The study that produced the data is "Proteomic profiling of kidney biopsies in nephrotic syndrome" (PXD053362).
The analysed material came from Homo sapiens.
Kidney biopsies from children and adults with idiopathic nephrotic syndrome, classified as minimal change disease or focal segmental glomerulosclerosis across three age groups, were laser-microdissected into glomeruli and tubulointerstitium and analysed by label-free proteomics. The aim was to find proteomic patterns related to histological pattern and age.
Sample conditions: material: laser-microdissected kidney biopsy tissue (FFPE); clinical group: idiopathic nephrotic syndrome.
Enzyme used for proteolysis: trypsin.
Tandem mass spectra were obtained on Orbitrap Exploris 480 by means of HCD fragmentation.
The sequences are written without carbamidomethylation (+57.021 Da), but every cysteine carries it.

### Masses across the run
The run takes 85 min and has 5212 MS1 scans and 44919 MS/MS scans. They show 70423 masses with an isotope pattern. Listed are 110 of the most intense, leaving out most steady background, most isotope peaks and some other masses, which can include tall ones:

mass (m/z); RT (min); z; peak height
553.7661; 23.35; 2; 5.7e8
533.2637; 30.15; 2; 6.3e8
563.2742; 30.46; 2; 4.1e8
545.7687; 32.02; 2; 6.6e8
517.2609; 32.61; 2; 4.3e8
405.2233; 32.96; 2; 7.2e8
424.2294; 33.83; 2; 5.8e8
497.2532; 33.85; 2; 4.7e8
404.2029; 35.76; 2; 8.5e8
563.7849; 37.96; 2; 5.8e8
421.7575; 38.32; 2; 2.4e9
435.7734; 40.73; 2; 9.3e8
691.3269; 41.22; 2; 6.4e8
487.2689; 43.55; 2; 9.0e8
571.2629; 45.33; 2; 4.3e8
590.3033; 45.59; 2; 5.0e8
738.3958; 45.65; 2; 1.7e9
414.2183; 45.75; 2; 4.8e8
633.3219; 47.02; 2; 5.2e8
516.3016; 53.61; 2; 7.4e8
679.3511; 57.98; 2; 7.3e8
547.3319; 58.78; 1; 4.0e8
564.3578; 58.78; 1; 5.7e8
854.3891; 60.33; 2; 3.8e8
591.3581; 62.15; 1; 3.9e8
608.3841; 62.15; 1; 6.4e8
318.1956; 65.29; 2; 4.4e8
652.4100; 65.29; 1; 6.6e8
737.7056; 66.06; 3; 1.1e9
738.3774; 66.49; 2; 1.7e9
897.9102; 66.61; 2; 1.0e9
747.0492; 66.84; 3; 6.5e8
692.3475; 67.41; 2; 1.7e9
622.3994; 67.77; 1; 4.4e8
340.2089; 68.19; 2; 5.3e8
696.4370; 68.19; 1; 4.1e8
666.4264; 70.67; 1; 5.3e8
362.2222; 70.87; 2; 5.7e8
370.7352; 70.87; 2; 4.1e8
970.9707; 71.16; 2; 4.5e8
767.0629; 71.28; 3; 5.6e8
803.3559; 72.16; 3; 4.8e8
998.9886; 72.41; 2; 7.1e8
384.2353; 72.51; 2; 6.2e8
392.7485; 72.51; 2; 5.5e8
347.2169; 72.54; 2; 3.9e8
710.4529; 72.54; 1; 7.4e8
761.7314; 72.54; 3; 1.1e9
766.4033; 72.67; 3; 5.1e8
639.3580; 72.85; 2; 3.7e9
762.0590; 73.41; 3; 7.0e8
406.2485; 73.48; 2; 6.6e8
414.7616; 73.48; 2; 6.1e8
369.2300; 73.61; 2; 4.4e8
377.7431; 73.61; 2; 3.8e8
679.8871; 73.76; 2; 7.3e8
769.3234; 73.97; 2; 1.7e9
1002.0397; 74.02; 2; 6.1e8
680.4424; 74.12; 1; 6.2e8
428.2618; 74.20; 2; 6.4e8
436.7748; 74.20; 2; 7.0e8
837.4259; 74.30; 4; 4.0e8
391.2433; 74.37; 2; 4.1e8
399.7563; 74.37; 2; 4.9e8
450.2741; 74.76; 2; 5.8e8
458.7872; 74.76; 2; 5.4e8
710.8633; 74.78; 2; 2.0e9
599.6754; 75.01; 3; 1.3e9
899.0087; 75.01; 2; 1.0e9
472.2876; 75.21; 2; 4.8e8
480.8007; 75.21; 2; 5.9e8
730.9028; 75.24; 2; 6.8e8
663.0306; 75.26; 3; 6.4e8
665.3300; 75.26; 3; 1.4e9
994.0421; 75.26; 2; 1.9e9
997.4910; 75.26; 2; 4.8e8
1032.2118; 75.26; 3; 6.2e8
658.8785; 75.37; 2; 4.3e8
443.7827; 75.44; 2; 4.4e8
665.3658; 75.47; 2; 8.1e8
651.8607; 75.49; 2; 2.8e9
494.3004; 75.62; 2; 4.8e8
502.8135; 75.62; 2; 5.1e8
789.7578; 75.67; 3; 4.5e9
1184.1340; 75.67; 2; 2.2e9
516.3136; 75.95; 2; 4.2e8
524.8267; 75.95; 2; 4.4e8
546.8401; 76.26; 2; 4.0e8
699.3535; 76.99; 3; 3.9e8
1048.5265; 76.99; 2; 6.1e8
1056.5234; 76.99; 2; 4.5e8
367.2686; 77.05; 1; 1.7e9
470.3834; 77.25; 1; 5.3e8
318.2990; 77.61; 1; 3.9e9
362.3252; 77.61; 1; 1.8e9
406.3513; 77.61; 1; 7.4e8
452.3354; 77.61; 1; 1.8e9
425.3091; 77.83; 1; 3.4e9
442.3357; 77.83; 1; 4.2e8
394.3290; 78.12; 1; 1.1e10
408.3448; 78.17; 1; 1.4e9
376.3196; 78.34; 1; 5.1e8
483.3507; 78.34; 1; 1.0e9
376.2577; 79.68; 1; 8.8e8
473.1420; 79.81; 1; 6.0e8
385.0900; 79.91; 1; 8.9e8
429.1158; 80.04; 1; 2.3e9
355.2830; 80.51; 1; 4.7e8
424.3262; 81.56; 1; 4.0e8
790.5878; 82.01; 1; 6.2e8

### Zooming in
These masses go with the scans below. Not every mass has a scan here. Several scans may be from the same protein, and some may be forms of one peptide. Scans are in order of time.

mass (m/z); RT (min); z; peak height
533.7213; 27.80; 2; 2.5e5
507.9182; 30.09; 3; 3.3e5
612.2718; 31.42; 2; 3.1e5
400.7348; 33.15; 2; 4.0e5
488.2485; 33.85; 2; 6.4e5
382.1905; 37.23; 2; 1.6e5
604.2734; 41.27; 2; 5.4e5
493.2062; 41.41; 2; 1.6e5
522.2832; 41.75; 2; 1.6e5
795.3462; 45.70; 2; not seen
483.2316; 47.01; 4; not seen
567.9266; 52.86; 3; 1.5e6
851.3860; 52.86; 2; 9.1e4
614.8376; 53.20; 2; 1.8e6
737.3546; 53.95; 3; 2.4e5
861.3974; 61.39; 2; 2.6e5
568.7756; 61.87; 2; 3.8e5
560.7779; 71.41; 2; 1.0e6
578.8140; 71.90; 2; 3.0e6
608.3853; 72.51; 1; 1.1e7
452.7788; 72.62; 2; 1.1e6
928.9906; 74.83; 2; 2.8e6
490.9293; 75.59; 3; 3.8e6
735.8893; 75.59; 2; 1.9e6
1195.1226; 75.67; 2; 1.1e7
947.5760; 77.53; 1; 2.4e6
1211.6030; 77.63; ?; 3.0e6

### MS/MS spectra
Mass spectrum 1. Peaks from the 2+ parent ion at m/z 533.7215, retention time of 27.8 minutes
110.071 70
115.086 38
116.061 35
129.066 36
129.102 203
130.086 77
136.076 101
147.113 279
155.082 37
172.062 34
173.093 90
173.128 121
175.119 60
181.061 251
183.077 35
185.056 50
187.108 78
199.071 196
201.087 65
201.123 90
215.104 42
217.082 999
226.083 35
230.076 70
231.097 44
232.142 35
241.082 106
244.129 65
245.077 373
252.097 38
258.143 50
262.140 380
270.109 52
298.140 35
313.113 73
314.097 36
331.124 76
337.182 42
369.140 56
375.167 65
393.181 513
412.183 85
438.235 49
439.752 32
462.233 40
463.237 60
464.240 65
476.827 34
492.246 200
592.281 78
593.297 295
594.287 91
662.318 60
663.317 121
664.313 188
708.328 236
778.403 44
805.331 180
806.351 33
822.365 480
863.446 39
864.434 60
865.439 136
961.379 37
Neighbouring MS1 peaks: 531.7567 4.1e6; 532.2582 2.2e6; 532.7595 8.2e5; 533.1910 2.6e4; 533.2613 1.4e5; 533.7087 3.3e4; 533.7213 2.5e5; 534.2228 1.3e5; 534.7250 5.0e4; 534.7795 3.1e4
Hits:
* DENDTVMDK (0.99)
Protein: Caspase recruitment domain-containing protein 18 (CARD18, P57730)
Fragment annotation:
  129.102 y1-H2O
  130.086 y1-NH3
  147.113 y1
  173.128 internal-TV-CO
  201.123 internal-TV
  217.082 a2
  230.076 internal-ND
  244.129 y2-H2O
  245.077 b2
  262.140 y2
  331.124 a3
  375.167 y3-H2O
  393.181 y3
  492.246 y4
  593.297 y5
  708.328 y6
  822.365 y7

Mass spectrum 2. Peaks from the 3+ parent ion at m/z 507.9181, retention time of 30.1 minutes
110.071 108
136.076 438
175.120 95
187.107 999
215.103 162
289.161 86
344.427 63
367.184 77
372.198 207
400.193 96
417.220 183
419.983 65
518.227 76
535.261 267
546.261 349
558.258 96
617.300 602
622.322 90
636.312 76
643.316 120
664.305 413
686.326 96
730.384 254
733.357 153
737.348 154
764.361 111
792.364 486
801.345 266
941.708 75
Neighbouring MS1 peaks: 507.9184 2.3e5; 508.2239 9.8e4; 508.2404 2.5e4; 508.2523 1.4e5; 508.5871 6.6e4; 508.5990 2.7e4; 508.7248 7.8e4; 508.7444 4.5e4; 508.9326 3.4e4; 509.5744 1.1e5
Hits:
* RSQYEQLAEQNR (0.99)
Protein: Keratin, type I cytoskeletal 10 (KRT10, P13645) (or a close relative), a common contaminant
Fragment annotation:
  136.076 imm Y
  175.120 y1
  289.161 y2
  372.198 b3
  400.193 y3-NH3
  417.220 y3
  535.261 b4
  546.261 y4
  617.300 y5
  636.312 a5
  664.305 b5
  730.384 y6
  792.364 b6

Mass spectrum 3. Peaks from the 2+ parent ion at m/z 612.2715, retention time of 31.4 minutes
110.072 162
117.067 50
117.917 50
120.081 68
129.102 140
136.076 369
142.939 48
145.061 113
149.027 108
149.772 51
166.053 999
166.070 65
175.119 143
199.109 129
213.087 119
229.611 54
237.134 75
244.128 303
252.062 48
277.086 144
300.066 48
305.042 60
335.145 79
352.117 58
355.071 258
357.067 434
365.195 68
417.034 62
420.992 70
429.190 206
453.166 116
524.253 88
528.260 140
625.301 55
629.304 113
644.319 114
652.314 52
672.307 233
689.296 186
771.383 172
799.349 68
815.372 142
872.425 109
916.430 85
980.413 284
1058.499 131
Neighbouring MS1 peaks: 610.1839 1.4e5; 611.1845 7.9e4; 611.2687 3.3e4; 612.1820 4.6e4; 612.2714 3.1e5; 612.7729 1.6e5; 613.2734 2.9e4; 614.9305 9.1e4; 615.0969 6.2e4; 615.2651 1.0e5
Hits:
* SGVYQHVTGEM(ox) (0.99)
Protein: Cathepsin B (CTSB, P07858)
Fragment annotation:
  110.072 imm H
  117.067 a2
  136.076 imm Y
  145.061 b2
  166.053 y1
  237.134 internal-HV
  244.128 b3
  277.086 y2-H2O
  352.117 y3
  365.195 internal-QHV
  429.190 internal-YQH
  453.166 y4
  528.260 internal-VYQH
  644.319 a6
  672.307 b6
  689.296 y6
  771.383 b7
  799.349 y7-H2O
  872.425 b8
  980.413 y8
  1058.499 b10

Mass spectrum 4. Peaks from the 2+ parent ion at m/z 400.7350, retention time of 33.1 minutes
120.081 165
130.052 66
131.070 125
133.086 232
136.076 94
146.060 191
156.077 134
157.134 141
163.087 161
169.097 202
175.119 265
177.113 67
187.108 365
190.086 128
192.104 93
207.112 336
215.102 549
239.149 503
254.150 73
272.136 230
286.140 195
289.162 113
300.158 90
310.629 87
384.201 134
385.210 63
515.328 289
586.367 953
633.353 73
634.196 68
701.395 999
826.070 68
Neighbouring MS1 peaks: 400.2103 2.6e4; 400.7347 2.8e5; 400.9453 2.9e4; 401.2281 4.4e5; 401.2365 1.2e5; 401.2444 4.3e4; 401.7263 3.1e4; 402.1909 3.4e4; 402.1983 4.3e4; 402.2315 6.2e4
Hits:
* VDAILNR (0.98)
Protein: Collagen alpha-3(VI) chain (COL6A3, P12111)
Fragment annotation:
  175.119 y1
  187.108 a2
  215.102 b2
  272.136 y2-NH3
  286.140 b3
  289.162 y2
  300.158 internal-DAI
  515.328 y4
  586.367 y5
  701.395 y6

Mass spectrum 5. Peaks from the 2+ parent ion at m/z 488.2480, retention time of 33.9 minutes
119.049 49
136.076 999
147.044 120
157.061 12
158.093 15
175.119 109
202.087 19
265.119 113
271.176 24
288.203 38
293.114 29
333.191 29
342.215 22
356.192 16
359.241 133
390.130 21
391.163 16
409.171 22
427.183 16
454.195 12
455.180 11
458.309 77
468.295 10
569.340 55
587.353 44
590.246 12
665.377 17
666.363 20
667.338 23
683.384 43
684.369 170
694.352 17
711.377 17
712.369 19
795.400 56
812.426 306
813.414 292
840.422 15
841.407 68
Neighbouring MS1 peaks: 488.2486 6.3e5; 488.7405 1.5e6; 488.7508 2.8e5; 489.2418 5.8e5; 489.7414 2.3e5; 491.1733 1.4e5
Hits:
* YENE(-h2o)VALR (0.90)
Protein: Keratin, type I cytoskeletal 10 (KRT10, P13645) (or a close relative), a common contaminant
Fragment annotation:
  136.076 imm Y
  158.093 y1-NH3
  175.119 y1
  265.119 a2
  271.176 y2-NH3
  288.203 y2
  293.114 b2
  333.191 y6-H2O^2
  342.215 y3-NH3
  359.241 y3
  390.130 b3-NH3
  454.195 internal-ENE(-h2o)V
  458.309 y4
  569.340 y5
  665.377 y6-H2O
  666.363 y6-NH3
  683.384 y6
  795.400 y7-NH3
  812.426 y7

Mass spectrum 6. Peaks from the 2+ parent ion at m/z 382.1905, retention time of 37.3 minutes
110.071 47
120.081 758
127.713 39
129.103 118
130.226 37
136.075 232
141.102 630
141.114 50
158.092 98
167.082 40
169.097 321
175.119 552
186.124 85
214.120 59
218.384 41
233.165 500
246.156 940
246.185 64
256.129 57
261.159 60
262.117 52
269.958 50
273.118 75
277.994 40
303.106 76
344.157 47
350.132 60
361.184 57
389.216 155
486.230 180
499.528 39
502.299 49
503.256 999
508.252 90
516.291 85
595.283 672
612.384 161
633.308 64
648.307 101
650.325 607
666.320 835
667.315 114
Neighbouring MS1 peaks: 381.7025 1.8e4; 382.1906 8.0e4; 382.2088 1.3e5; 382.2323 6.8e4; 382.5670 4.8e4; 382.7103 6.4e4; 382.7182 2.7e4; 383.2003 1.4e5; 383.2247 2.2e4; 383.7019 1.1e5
Hits:
* PASFDAR (0.99)
Protein: Cathepsin B (CTSB, P07858)
Fragment annotation:
  120.081 imm F
  141.102 a2
  158.092 y1-NH3
  169.097 b2
  175.119 y1
  246.156 y2
  256.129 b3
  344.157 y3-NH3
  350.132 internal-SFD
  361.184 y3
  508.252 y4
  595.283 y5
  648.307 y6-H2O
  666.320 y6

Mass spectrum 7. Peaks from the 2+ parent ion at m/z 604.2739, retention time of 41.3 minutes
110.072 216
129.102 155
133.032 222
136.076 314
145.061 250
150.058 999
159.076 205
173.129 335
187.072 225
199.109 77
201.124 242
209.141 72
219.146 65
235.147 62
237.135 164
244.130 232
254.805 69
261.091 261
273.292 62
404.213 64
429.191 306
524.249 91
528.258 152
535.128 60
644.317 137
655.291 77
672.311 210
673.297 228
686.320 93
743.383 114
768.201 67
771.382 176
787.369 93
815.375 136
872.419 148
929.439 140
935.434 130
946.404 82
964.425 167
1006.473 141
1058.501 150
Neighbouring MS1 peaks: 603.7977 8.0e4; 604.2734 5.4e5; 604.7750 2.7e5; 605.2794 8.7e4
Relative to scan 3, the neutral mass is about 16.00 Da lighter. The peaks in common include scan 3's b2, b3, b6, b7, b8 and b10. Shifted by that mass: scan 3's y1 to 150.058, y6 to 673.297, y8 to 964.425.
Hits:
* SGVYQHVTGEM (0.99)
Protein: Cathepsin B (CTSB, P07858)
Fragment annotation:
  110.072 imm H
  136.076 imm Y
  145.061 b2
  150.058 y1
  159.076 internal-TG
  173.129 internal-VT-CO
  187.072 internal-GE
  201.124 internal-VT
  209.141 internal-HV-CO
  237.135 internal-HV
  244.130 b3
  261.091 y2-H2O
  429.191 internal-YQH
  528.258 internal-VYQH
  644.317 a6
  655.291 b6-NH3
  672.311 b6
  673.297 y6
  743.383 a7
  771.382 b7
  872.419 b8
  929.439 b9
  946.404 y8-H2O
  964.425 y8
  1058.501 b10

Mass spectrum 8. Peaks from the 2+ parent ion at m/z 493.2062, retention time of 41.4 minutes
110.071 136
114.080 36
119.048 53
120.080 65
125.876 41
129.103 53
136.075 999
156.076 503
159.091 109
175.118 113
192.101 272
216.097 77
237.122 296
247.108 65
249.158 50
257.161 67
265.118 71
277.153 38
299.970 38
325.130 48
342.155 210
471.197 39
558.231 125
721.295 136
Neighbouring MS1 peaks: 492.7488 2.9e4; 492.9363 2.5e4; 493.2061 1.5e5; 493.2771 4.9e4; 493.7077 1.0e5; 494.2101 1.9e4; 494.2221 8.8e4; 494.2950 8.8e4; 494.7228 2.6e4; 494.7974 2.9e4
Hits:
* YTYSEWH (0.99)
Protein: Desmocollin-3 (DSC3, Q14574) (or a close relative), a common contaminant
Fragment annotation:
  110.071 imm H
  136.075 imm Y
  156.076 y1
  159.091 imm W
  237.122 a2
  247.108 b2-H2O
  265.118 b2
  342.155 y2
  471.197 y3
  558.231 y4
  721.295 y5

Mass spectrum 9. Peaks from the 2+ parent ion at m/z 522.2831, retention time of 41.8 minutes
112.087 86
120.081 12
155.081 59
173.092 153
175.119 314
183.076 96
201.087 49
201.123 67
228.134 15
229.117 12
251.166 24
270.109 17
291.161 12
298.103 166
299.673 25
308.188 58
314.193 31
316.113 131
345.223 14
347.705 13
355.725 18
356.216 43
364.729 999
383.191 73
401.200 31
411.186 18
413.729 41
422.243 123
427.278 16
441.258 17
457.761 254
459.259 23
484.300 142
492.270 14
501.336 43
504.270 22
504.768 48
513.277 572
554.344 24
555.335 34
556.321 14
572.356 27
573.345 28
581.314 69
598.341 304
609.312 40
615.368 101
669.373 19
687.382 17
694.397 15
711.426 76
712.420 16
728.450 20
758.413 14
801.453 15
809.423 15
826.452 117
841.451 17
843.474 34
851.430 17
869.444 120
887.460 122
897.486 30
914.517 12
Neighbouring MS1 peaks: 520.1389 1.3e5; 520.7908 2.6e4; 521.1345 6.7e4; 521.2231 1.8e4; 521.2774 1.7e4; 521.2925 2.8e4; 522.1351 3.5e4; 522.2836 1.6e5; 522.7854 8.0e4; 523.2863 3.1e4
Hits:
* EADINGLRR (0.75)
* EADLNGLRR (0.25)
The I/L forms fit the peaks equally well.
Protein: Keratin, type I cytoskeletal 10 (KRT10, P13645) (or a close relative), a common contaminant
Fragment annotation (first sequence):
  112.087 imm R-NH3
  173.092 a2
  175.119 y1
  183.076 b2-H2O
  201.087 b2
  201.123 internal-DI-CO
  228.134 internal-IN
  229.117 internal-DI
  251.166 y4^2
  298.103 b3-H2O
  299.673 y5-NH3^2
  308.188 y5^2
  314.193 y2-NH3
  316.113 b3
  356.216 y6-NH3^2
  364.729 y6^2
  411.186 b4-H2O
  413.729 y7-NH3^2
  422.243 y7^2
  427.278 y3-NH3
  441.258 internal-NGLR
  457.761 y8^2
  484.300 y4-NH3
  513.277 p-H2O^2
  598.341 y5-NH3
  615.368 y5
  711.426 y6-NH3
  728.450 y6
  826.452 y7-NH3
  841.451 a8
  843.474 y7
  851.430 b8-H2O
  869.444 b8
  897.486 y8-NH3
  914.517 y8

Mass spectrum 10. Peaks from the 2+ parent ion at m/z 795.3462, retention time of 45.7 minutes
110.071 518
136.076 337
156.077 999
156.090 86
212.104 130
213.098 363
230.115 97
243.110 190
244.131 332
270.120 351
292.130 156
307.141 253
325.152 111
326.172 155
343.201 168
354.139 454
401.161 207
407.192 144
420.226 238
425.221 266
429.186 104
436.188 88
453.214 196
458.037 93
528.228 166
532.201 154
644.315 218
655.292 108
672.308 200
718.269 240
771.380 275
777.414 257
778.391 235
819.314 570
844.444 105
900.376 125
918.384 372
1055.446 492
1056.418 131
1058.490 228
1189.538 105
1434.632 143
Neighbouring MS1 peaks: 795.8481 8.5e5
Compared with scan 7, this peptide measures about 382.14 Da heavier. Shared peaks include scan 7's b3, b6, b7 and b10. Moved by the same mass: that scan's y1 to 532.201 (y5 here), y6 to 1055.446 (y10 here).
Hits:
* SGVYQHVTGEMMGGH (0.99)
Protein: Cathepsin B (CTSB, P07858)
Fragment annotation:
  110.071 imm H
  136.076 imm Y
  156.077 y1
  213.098 y2
  244.131 b3
  270.120 y3
  292.130 internal-YQ
  401.161 y4
  407.192 b4
  429.186 internal-YQH
  528.228 y10^2
  532.201 y5
  644.315 a6
  655.292 b6-NH3
  672.308 b6
  718.269 y7
  771.380 b7
  819.314 y8
  900.376 y9-H2O
  918.384 y9
  1055.446 y10
  1058.490 b10
  1189.538 b11
  1434.632 b14

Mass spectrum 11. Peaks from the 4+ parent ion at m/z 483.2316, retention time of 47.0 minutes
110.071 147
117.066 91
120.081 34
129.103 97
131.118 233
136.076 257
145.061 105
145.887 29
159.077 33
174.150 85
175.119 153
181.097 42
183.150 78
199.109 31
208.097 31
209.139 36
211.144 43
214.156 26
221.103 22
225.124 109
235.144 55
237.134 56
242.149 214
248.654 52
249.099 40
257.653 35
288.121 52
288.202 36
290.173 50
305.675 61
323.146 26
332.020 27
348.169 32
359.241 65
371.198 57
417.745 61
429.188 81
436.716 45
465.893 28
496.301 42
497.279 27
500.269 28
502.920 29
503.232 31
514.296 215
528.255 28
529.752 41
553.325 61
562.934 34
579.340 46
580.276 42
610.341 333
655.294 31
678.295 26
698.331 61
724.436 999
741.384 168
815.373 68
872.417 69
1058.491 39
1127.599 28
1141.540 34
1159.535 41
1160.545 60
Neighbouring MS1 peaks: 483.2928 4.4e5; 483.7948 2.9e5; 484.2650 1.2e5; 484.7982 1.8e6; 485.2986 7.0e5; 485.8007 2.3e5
Against scan 10, this peptide measures about 340.22 Da heavier. The peaks in common include that scan's b10. Shifted by that mass: scan 10's y1 to 496.301 (y4 here), y2 to 553.325 (y5 here), y3 to 610.341 (y6 here), y4 to 741.384 (y7 here), y8 to 1159.535 (y11 here).
Hits:
* SGVYQHVTGEMMGGHAIR (0.99)
Protein: Cathepsin B (CTSB, P07858)
Fragment annotation:
  110.071 imm H
  117.066 a2
  136.076 imm Y
  145.061 b2
  175.119 y1
  248.654 y4^2
  288.121 internal-TGE
  288.202 y2
  305.675 y6^2
  323.146 internal-GGHA
  359.241 y3
  371.198 y7^2
  429.188 internal-YQH
  436.716 b8^2
  465.893 y13^3
  496.301 y4
  528.255 internal-VYQH
  529.752 b10^2
  553.325 y5
  562.934 y15^3
  580.276 y11^2
  610.341 y6
  655.294 b6-NH3
  698.331 y13^2
  741.384 y7
  872.417 b8
  1058.491 b10
  1141.540 y11-H2O
  1159.535 y11

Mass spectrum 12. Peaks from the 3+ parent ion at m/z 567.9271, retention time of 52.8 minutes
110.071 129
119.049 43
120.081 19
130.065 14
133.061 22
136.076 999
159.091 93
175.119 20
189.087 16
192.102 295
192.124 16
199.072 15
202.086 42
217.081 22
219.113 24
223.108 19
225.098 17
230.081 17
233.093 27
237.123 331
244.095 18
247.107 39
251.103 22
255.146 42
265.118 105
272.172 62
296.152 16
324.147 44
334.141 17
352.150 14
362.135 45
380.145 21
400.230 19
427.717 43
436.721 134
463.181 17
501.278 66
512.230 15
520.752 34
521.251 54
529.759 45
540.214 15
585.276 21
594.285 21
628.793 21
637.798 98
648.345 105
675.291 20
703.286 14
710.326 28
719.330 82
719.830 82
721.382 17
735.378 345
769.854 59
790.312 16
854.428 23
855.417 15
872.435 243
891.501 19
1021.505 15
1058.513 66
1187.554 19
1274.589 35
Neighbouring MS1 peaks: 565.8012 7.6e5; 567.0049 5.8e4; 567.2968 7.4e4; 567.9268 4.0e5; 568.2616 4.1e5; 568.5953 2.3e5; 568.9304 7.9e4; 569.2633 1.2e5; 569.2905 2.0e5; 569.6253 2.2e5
Relative to scan 8, the neutral mass is about 716.36 Da heavier. Recurring here: that scan's b2. Shifted by that mass: that scan's y1 to 872.435 (y7 here), y2 to 1058.513 (y8 here), y3 to 1187.554 (y9 here), y4 to 1274.589 (y10 here).
Hits:
* YTYSEWHSFTQPR (0.99)
Protein: Desmocollin-3 (DSC3, Q14574) (or a close relative), a common contaminant
Fragment annotation:
  110.071 imm H
  120.081 imm F
  136.076 imm Y
  159.091 imm W
  175.119 y1
  189.087 internal-SE-CO
  199.072 internal-SE-H2O
  217.081 internal-SE
  223.108 internal-YS-CO
  225.098 internal-HS
  233.093 internal-YS-H2O
  237.123 a2
  247.107 b2-H2O
  251.103 internal-YS
  255.146 y2-NH3
  265.118 b2
  272.172 y2
  296.152 internal-WH-CO
  324.147 internal-WH
  334.141 internal-TYS-H2O
  352.150 internal-TYS
  362.135 internal-YSE-H2O
  380.145 internal-YSE
  400.230 y3
  427.717 y7-H2O^2
  436.721 y7^2
  501.278 y4
  520.752 y8-H2O^2
  521.251 y8-NH3^2
  529.759 y8^2
  585.276 y9-H2O^2
  594.285 y9^2
  628.793 y10-H2O^2
  637.798 y10^2
  648.345 y5
  710.326 y11-H2O^2
  719.330 y11^2
  719.830 y11^2+i
  735.378 y6
  769.854 y12^2
  854.428 y7-H2O
  855.417 y7-NH3
  872.435 y7
  1058.513 y8
  1187.554 y9
  1274.589 y10

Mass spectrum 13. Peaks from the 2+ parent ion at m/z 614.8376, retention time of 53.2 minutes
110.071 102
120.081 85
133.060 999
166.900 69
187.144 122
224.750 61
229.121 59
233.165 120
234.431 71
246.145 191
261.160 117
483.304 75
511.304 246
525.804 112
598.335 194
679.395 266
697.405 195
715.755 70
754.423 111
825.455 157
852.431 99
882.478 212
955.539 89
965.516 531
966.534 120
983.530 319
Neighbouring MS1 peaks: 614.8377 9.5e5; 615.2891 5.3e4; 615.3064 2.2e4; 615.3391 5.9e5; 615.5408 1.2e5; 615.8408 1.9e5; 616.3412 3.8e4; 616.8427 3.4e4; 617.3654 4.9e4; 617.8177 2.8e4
Hits:
* IFIHSVGAGTIN (0.99)
Protein: Caspase recruitment domain-containing protein 18 (CARD18, P57730)
Fragment annotation:
  110.071 imm H
  120.081 imm F
  133.060 y1
  229.121 y2-NH3
  233.165 a2
  246.145 y2
  261.160 b2
  511.304 b4
  598.335 b5
  679.395 b6-H2O
  697.405 b6
  754.423 b7
  825.455 b8
  882.478 b9
  955.539 a10
  965.516 b10-H2O
  983.530 b10

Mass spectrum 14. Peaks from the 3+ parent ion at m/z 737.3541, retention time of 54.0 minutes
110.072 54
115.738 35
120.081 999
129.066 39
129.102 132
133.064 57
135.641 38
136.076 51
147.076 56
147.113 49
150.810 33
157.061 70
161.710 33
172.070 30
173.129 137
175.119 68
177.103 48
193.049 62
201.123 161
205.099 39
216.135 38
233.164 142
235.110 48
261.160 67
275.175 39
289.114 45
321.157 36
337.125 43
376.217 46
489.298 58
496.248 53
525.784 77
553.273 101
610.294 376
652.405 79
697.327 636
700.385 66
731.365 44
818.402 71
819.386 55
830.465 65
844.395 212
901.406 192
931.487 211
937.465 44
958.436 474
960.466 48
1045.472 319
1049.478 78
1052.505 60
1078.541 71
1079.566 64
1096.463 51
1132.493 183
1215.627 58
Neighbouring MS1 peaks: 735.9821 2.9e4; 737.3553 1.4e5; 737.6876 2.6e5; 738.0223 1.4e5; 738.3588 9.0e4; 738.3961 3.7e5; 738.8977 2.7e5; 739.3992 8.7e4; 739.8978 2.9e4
Hits:
* ISSSKGSLGGGFSSGGFSGGSFSR (0.99)
Protein: Keratin, type I cytoskeletal 10 (KRT10, P13645) (or a close relative), a common contaminant
Fragment annotation:
  120.081 imm F
  172.070 internal-GGG
  173.129 a2
  175.119 y1
  177.103 internal-GF-CO
  201.123 b2
  205.099 internal-GF
  216.135 internal-SK
  235.110 internal-FS
  289.114 internal-SSGG
  496.248 y4
  553.273 y5
  610.294 y6
  697.327 y7
  844.395 y8
  901.406 y9
  931.487 b11
  958.436 y10
  1045.472 y11
  1078.541 b12
  1132.493 y12

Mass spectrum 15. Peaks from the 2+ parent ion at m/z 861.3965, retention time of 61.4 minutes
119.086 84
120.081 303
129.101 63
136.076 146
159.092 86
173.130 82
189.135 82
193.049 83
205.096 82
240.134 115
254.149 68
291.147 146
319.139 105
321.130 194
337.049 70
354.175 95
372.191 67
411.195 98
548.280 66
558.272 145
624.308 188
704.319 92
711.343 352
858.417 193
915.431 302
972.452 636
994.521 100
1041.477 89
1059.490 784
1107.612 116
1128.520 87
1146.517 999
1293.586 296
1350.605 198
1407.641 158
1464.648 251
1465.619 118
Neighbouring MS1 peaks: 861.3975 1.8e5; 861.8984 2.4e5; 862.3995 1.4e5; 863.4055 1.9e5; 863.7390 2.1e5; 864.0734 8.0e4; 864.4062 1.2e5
Hits:
* GSLGGGFSSGGFSGGSFSR(me) (0.90)
Protein: Keratin, type I cytoskeletal 10 (KRT10, P13645) (or a close relative), a common contaminant
Fragment annotation:
  120.081 imm F
  189.135 y1
  205.096 internal-GF
  240.134 b3-H2O
  319.139 internal-GGGF
  354.175 b5-H2O
  372.191 b5
  411.195 b6-H2O
  558.272 b7-H2O
  624.308 y6
  704.319 y15^2
  711.343 y7
  858.417 y8
  915.431 y9
  972.452 y10
  1041.477 y11-H2O
  1059.490 y11
  1146.517 y12
  1293.586 y13
  1350.605 y14
  1407.641 y15
  1464.648 y16

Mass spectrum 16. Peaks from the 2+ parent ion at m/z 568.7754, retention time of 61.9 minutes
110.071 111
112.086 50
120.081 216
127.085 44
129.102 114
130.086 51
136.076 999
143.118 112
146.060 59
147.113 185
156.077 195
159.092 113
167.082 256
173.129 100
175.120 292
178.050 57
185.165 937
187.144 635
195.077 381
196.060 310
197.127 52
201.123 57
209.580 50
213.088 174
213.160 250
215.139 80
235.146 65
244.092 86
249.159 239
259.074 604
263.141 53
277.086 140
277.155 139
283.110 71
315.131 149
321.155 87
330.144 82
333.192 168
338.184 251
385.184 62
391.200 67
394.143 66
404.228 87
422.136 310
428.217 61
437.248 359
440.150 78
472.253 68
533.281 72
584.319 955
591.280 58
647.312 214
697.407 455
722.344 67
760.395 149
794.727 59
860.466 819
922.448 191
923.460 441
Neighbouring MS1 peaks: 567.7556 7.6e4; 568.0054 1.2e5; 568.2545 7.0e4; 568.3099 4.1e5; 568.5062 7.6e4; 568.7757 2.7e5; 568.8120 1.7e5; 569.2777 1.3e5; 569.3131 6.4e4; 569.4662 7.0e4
Hits:
* EM(ox)YLFVYR (0.99)
Protein: Deoxyribonuclease-1-like 2 (DNASE1L2, Q92874)
Fragment annotation:
  112.086 imm R-NH3
  120.081 imm F
  136.076 imm Y
  175.120 y1
  213.088 b2-CH4SO
  235.146 internal-VY-CO
  249.159 internal-YL-CO
  259.074 b2-H2O
  263.141 internal-VY
  277.086 b2
  277.155 internal-YL
  321.155 y2-NH3
  338.184 y2
  422.136 b3-H2O
  437.248 y3
  440.150 b3
  584.319 y4
  697.407 y5
  860.466 y6
Likely also present: LVYLNEAWK, charge 2, m/z 568.31; its peaks: y1 147.113, b2 213.160, y2 333.192, y3 404.228, y5 647.312, y6 760.395, y7 923.460

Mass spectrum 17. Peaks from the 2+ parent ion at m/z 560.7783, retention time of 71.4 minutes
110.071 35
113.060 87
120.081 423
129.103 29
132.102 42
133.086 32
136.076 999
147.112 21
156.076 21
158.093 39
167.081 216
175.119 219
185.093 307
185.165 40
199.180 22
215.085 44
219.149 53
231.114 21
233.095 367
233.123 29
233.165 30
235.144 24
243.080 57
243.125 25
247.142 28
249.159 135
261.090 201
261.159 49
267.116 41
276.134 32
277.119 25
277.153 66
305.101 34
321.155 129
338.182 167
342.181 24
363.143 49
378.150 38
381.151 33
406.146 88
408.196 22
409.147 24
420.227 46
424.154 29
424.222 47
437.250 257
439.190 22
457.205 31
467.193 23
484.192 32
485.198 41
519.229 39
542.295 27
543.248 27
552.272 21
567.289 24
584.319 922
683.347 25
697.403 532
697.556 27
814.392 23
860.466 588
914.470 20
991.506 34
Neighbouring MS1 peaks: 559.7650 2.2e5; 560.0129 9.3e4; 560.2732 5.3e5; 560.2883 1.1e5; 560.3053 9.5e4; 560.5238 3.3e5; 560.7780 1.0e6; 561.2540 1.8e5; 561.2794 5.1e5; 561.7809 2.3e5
Relative to scan 16, the neutral mass is about 15.99 Da lighter. Shared peaks include that scan's y1, y2, y3, y4, y5 and y6. Shifted by that mass: that scan's b2 to 261.090, b3 to 424.154.
Hits:
* EMYLFVYR (0.99)
Protein: Deoxyribonuclease-1-like 2 (DNASE1L2, Q92874)
Fragment annotation:
  120.081 imm F
  136.076 imm Y
  158.093 y1-NH3
  175.119 y1
  219.149 internal-FV-CO
  233.095 a2
  233.165 internal-LF-CO
  243.080 b2-H2O
  247.142 internal-FV
  249.159 internal-YL-CO
  261.090 b2
  261.159 internal-LF
  277.153 internal-YL
  321.155 y2-NH3
  338.182 y2
  406.146 b3-H2O
  408.196 internal-MYL
  420.227 y3-NH3
  424.154 b3
  424.222 internal-YLF
  437.250 y3
  519.229 b4-H2O
  567.289 y4-NH3
  584.319 y4
  697.403 y5
  860.466 y6
  991.506 y7

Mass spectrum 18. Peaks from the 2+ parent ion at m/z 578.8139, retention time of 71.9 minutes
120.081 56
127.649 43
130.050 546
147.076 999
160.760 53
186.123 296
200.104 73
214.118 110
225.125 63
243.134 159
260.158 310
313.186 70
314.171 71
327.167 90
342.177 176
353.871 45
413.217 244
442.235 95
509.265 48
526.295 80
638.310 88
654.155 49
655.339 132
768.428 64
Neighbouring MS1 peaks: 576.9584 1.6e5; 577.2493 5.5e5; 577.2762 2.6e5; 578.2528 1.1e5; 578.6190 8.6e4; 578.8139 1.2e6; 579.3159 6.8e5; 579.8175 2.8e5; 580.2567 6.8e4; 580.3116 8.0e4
Hits:
* NVQALEIELQ (0.99)
Protein: Keratin, type I cytoskeletal 10 (KRT10, P13645) (or a close relative), a common contaminant
Fragment annotation:
  130.050 y1-NH3
  147.076 y1
  186.123 a2
  200.104 internal-QA
  214.118 b2
  243.134 y2-NH3
  260.158 y2
  313.186 internal-QAL
  314.171 internal-ALE
  342.177 b3
  413.217 b4
  509.265 b5-NH3
  526.295 b5
  638.310 b6-NH3
  655.339 b6
  768.428 b7

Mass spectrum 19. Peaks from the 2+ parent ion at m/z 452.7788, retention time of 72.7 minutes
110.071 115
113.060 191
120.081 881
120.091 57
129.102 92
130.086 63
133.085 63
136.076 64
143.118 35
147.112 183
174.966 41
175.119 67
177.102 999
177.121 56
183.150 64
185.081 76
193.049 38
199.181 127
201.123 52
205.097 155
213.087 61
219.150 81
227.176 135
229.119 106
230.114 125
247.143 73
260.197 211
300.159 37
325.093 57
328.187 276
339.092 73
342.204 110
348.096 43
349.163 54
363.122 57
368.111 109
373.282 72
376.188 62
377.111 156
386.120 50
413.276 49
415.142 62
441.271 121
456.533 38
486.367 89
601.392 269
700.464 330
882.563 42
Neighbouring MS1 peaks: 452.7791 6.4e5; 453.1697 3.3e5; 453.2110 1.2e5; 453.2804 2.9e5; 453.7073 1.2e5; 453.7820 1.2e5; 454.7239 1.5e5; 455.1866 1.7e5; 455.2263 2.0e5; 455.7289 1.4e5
Hits:
* GFVDLIIK (0.99)
Protein: NADH-cytochrome b5 reductase 2 (CYB5R2, Q6BCY4)
Fragment annotation:
  120.081 imm F
  129.102 y1-H2O
  130.086 y1-NH3
  147.112 y1
  177.102 a2
  199.181 internal-LI-CO
  201.123 internal-DL-CO
  205.097 b2
  219.150 internal-FV-CO
  227.176 internal-LI
  229.119 internal-DL
  247.143 internal-FV
  260.197 y2
  328.187 internal-VDL
  342.204 internal-DLI
  373.282 y3
  441.271 internal-VDLI
  486.367 y4
  601.392 y5
  700.464 y6

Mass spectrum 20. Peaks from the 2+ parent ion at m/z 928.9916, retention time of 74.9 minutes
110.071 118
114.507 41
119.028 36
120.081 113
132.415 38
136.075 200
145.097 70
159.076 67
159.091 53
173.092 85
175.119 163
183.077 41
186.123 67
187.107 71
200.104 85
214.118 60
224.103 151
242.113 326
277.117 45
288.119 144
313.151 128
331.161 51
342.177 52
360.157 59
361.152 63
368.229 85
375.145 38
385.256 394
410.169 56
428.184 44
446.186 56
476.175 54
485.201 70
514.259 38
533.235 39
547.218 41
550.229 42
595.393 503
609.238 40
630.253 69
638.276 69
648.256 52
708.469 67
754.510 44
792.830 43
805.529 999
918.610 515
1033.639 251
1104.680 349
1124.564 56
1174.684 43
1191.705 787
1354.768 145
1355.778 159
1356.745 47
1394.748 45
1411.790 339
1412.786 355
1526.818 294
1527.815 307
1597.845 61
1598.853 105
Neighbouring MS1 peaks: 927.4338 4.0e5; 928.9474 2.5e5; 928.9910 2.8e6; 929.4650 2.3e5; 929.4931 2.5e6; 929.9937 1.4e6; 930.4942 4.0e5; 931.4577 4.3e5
Hits:
* ASTADGYSADLPLPLPIR (0.99)
Protein: Desmocollin-3 (DSC3, Q14574), a common contaminant
Fragment annotation:
  136.075 imm Y
  145.097 internal-TA-CO
  159.076 b2
  173.092 internal-TA
  175.119 y1
  242.113 b3-H2O
  288.119 internal-TAD
  313.151 b4-H2O
  331.161 b4
  368.229 y3-NH3
  385.256 y3
  446.186 b5
  485.201 b6-H2O
  595.393 y5
  648.256 b7-H2O
  708.469 y6
  805.529 y7
  918.610 y8
  1033.639 y9
  1104.680 y10
  1174.684 y11-NH3
  1191.705 y11
  1354.768 y12
  1355.778 y12+i
  1411.790 y13
  1412.786 y13+i
  1526.818 y14
  1527.815 y14+i
  1597.845 y15
  1598.853 y15+i

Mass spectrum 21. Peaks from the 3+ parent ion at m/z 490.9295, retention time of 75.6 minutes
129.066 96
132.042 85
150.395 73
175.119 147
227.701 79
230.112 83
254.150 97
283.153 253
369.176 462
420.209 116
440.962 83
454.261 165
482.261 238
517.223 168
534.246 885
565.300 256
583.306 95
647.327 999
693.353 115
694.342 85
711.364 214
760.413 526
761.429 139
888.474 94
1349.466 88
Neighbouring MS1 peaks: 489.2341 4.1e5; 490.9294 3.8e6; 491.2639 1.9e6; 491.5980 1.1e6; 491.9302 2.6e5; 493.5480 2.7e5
Hits:
* PGVDLTQLLNNMR (0.99)
Protein: Keratin, type I cytoskeletal 10 (KRT10, P13645) (or a close relative), a common contaminant
Fragment annotation:
  175.119 y1
  230.112 internal-TQ
  254.150 b3
  369.176 b4
  482.261 b5
  517.223 y4-NH3
  534.246 y4
  565.300 b6-H2O
  583.306 b6
  647.327 y5
  693.353 b7-H2O
  694.342 b7-NH3
  711.364 b7
  760.413 y6
  888.474 y7

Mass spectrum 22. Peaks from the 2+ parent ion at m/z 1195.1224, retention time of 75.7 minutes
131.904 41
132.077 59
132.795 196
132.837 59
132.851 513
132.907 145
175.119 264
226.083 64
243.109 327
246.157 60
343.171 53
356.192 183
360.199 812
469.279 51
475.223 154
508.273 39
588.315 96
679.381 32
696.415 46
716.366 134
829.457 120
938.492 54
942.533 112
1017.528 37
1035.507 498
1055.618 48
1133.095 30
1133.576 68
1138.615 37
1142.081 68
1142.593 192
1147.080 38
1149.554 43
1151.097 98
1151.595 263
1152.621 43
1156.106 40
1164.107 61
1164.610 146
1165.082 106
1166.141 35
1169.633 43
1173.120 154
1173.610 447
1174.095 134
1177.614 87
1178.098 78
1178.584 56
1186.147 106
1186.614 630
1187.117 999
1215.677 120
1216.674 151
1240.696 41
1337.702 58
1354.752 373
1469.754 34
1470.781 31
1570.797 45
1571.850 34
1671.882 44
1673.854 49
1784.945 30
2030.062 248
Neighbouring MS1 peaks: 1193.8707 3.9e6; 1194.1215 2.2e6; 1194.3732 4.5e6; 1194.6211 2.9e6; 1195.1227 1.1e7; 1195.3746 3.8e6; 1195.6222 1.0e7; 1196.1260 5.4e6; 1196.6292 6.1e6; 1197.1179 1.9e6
Hits: none found

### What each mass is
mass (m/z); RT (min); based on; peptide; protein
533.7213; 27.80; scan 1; DENDTVMDK; CARD18
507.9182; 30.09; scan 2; RSQYEQLAEQNR; KRT10 (or a close relative), a contaminant
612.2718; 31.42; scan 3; SGVYQHVTGEM(ox); CTSB
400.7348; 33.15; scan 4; VDAILNR; COL6A3
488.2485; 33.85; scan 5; YENE(-h2o)VALR; KRT10 (or a close relative), a contaminant
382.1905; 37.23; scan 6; PASFDAR; CTSB
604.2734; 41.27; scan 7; SGVYQHVTGEM; CTSB
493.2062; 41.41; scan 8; YTYSEWH; DSC3 (or a close relative), a contaminant
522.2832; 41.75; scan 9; EADINGLRR (I or L uncertain); KRT10 (or a close relative), a contaminant
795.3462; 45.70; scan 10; SGVYQHVTGEMMGGH; CTSB
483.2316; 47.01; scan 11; SGVYQHVTGEMMGGHAIR; CTSB
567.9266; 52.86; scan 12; YTYSEWHSFTQPR; DSC3 (or a close relative), a contaminant
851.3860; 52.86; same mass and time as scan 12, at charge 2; YTYSEWHSFTQPR; DSC3 (or a close relative), a contaminant
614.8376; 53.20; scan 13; IFIHSVGAGTIN; CARD18
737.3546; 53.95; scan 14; ISSSKGSLGGGFSSGGFSGGSFSR; KRT10 (or a close relative), a contaminant
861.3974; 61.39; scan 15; GSLGGGFSSGGFSGGSFSR(me); KRT10 (or a close relative), a contaminant
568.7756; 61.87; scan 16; EM(ox)YLFVYR; DNASE1L2
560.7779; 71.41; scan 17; EMYLFVYR; DNASE1L2
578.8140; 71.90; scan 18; NVQALEIELQ; KRT10 (or a close relative), a contaminant
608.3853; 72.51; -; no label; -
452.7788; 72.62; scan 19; GFVDLIIK; CYB5R2
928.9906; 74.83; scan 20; ASTADGYSADLPLPLPIR; DSC3, a contaminant
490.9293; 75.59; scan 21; PGVDLTQLLNNMR; KRT10 (or a close relative), a contaminant
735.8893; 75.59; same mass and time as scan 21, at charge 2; PGVDLTQLLNNMR; KRT10 (or a close relative), a contaminant
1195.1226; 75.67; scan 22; no label; -
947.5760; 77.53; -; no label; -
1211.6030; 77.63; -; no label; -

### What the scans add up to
- Scans 1 and 13: 2 peptides of Caspase recruitment domain-containing protein 18 (CARD18, P57730). These scans cover residues 12-23 and 45-53 of its 90 residues.
- Scans 2, 5, 9, 14, 15, 18 and 21: 7 peptides of Keratin, type I cytoskeletal 10 (KRT10, P13645), a common contaminant. These scans cover residues 36-59, 238-245, 249-257, 310-333 and 371-380 of its 584 residues. 1 of the peptides could also come from a close relative.
- Scans 3, 6, 7, 10 and 11: 4 peptides of Cathepsin B (CTSB, P07858). These scans cover residues 81-87 and 264-281 of its 339 residues.
- Scans 8, 12 and 20: 3 peptides of Desmocollin-3 (DSC3, Q14574), a common contaminant. These scans cover residues 215-232 and 816-828 of its 896 residues. 2 of the peptides could also come from a close relative.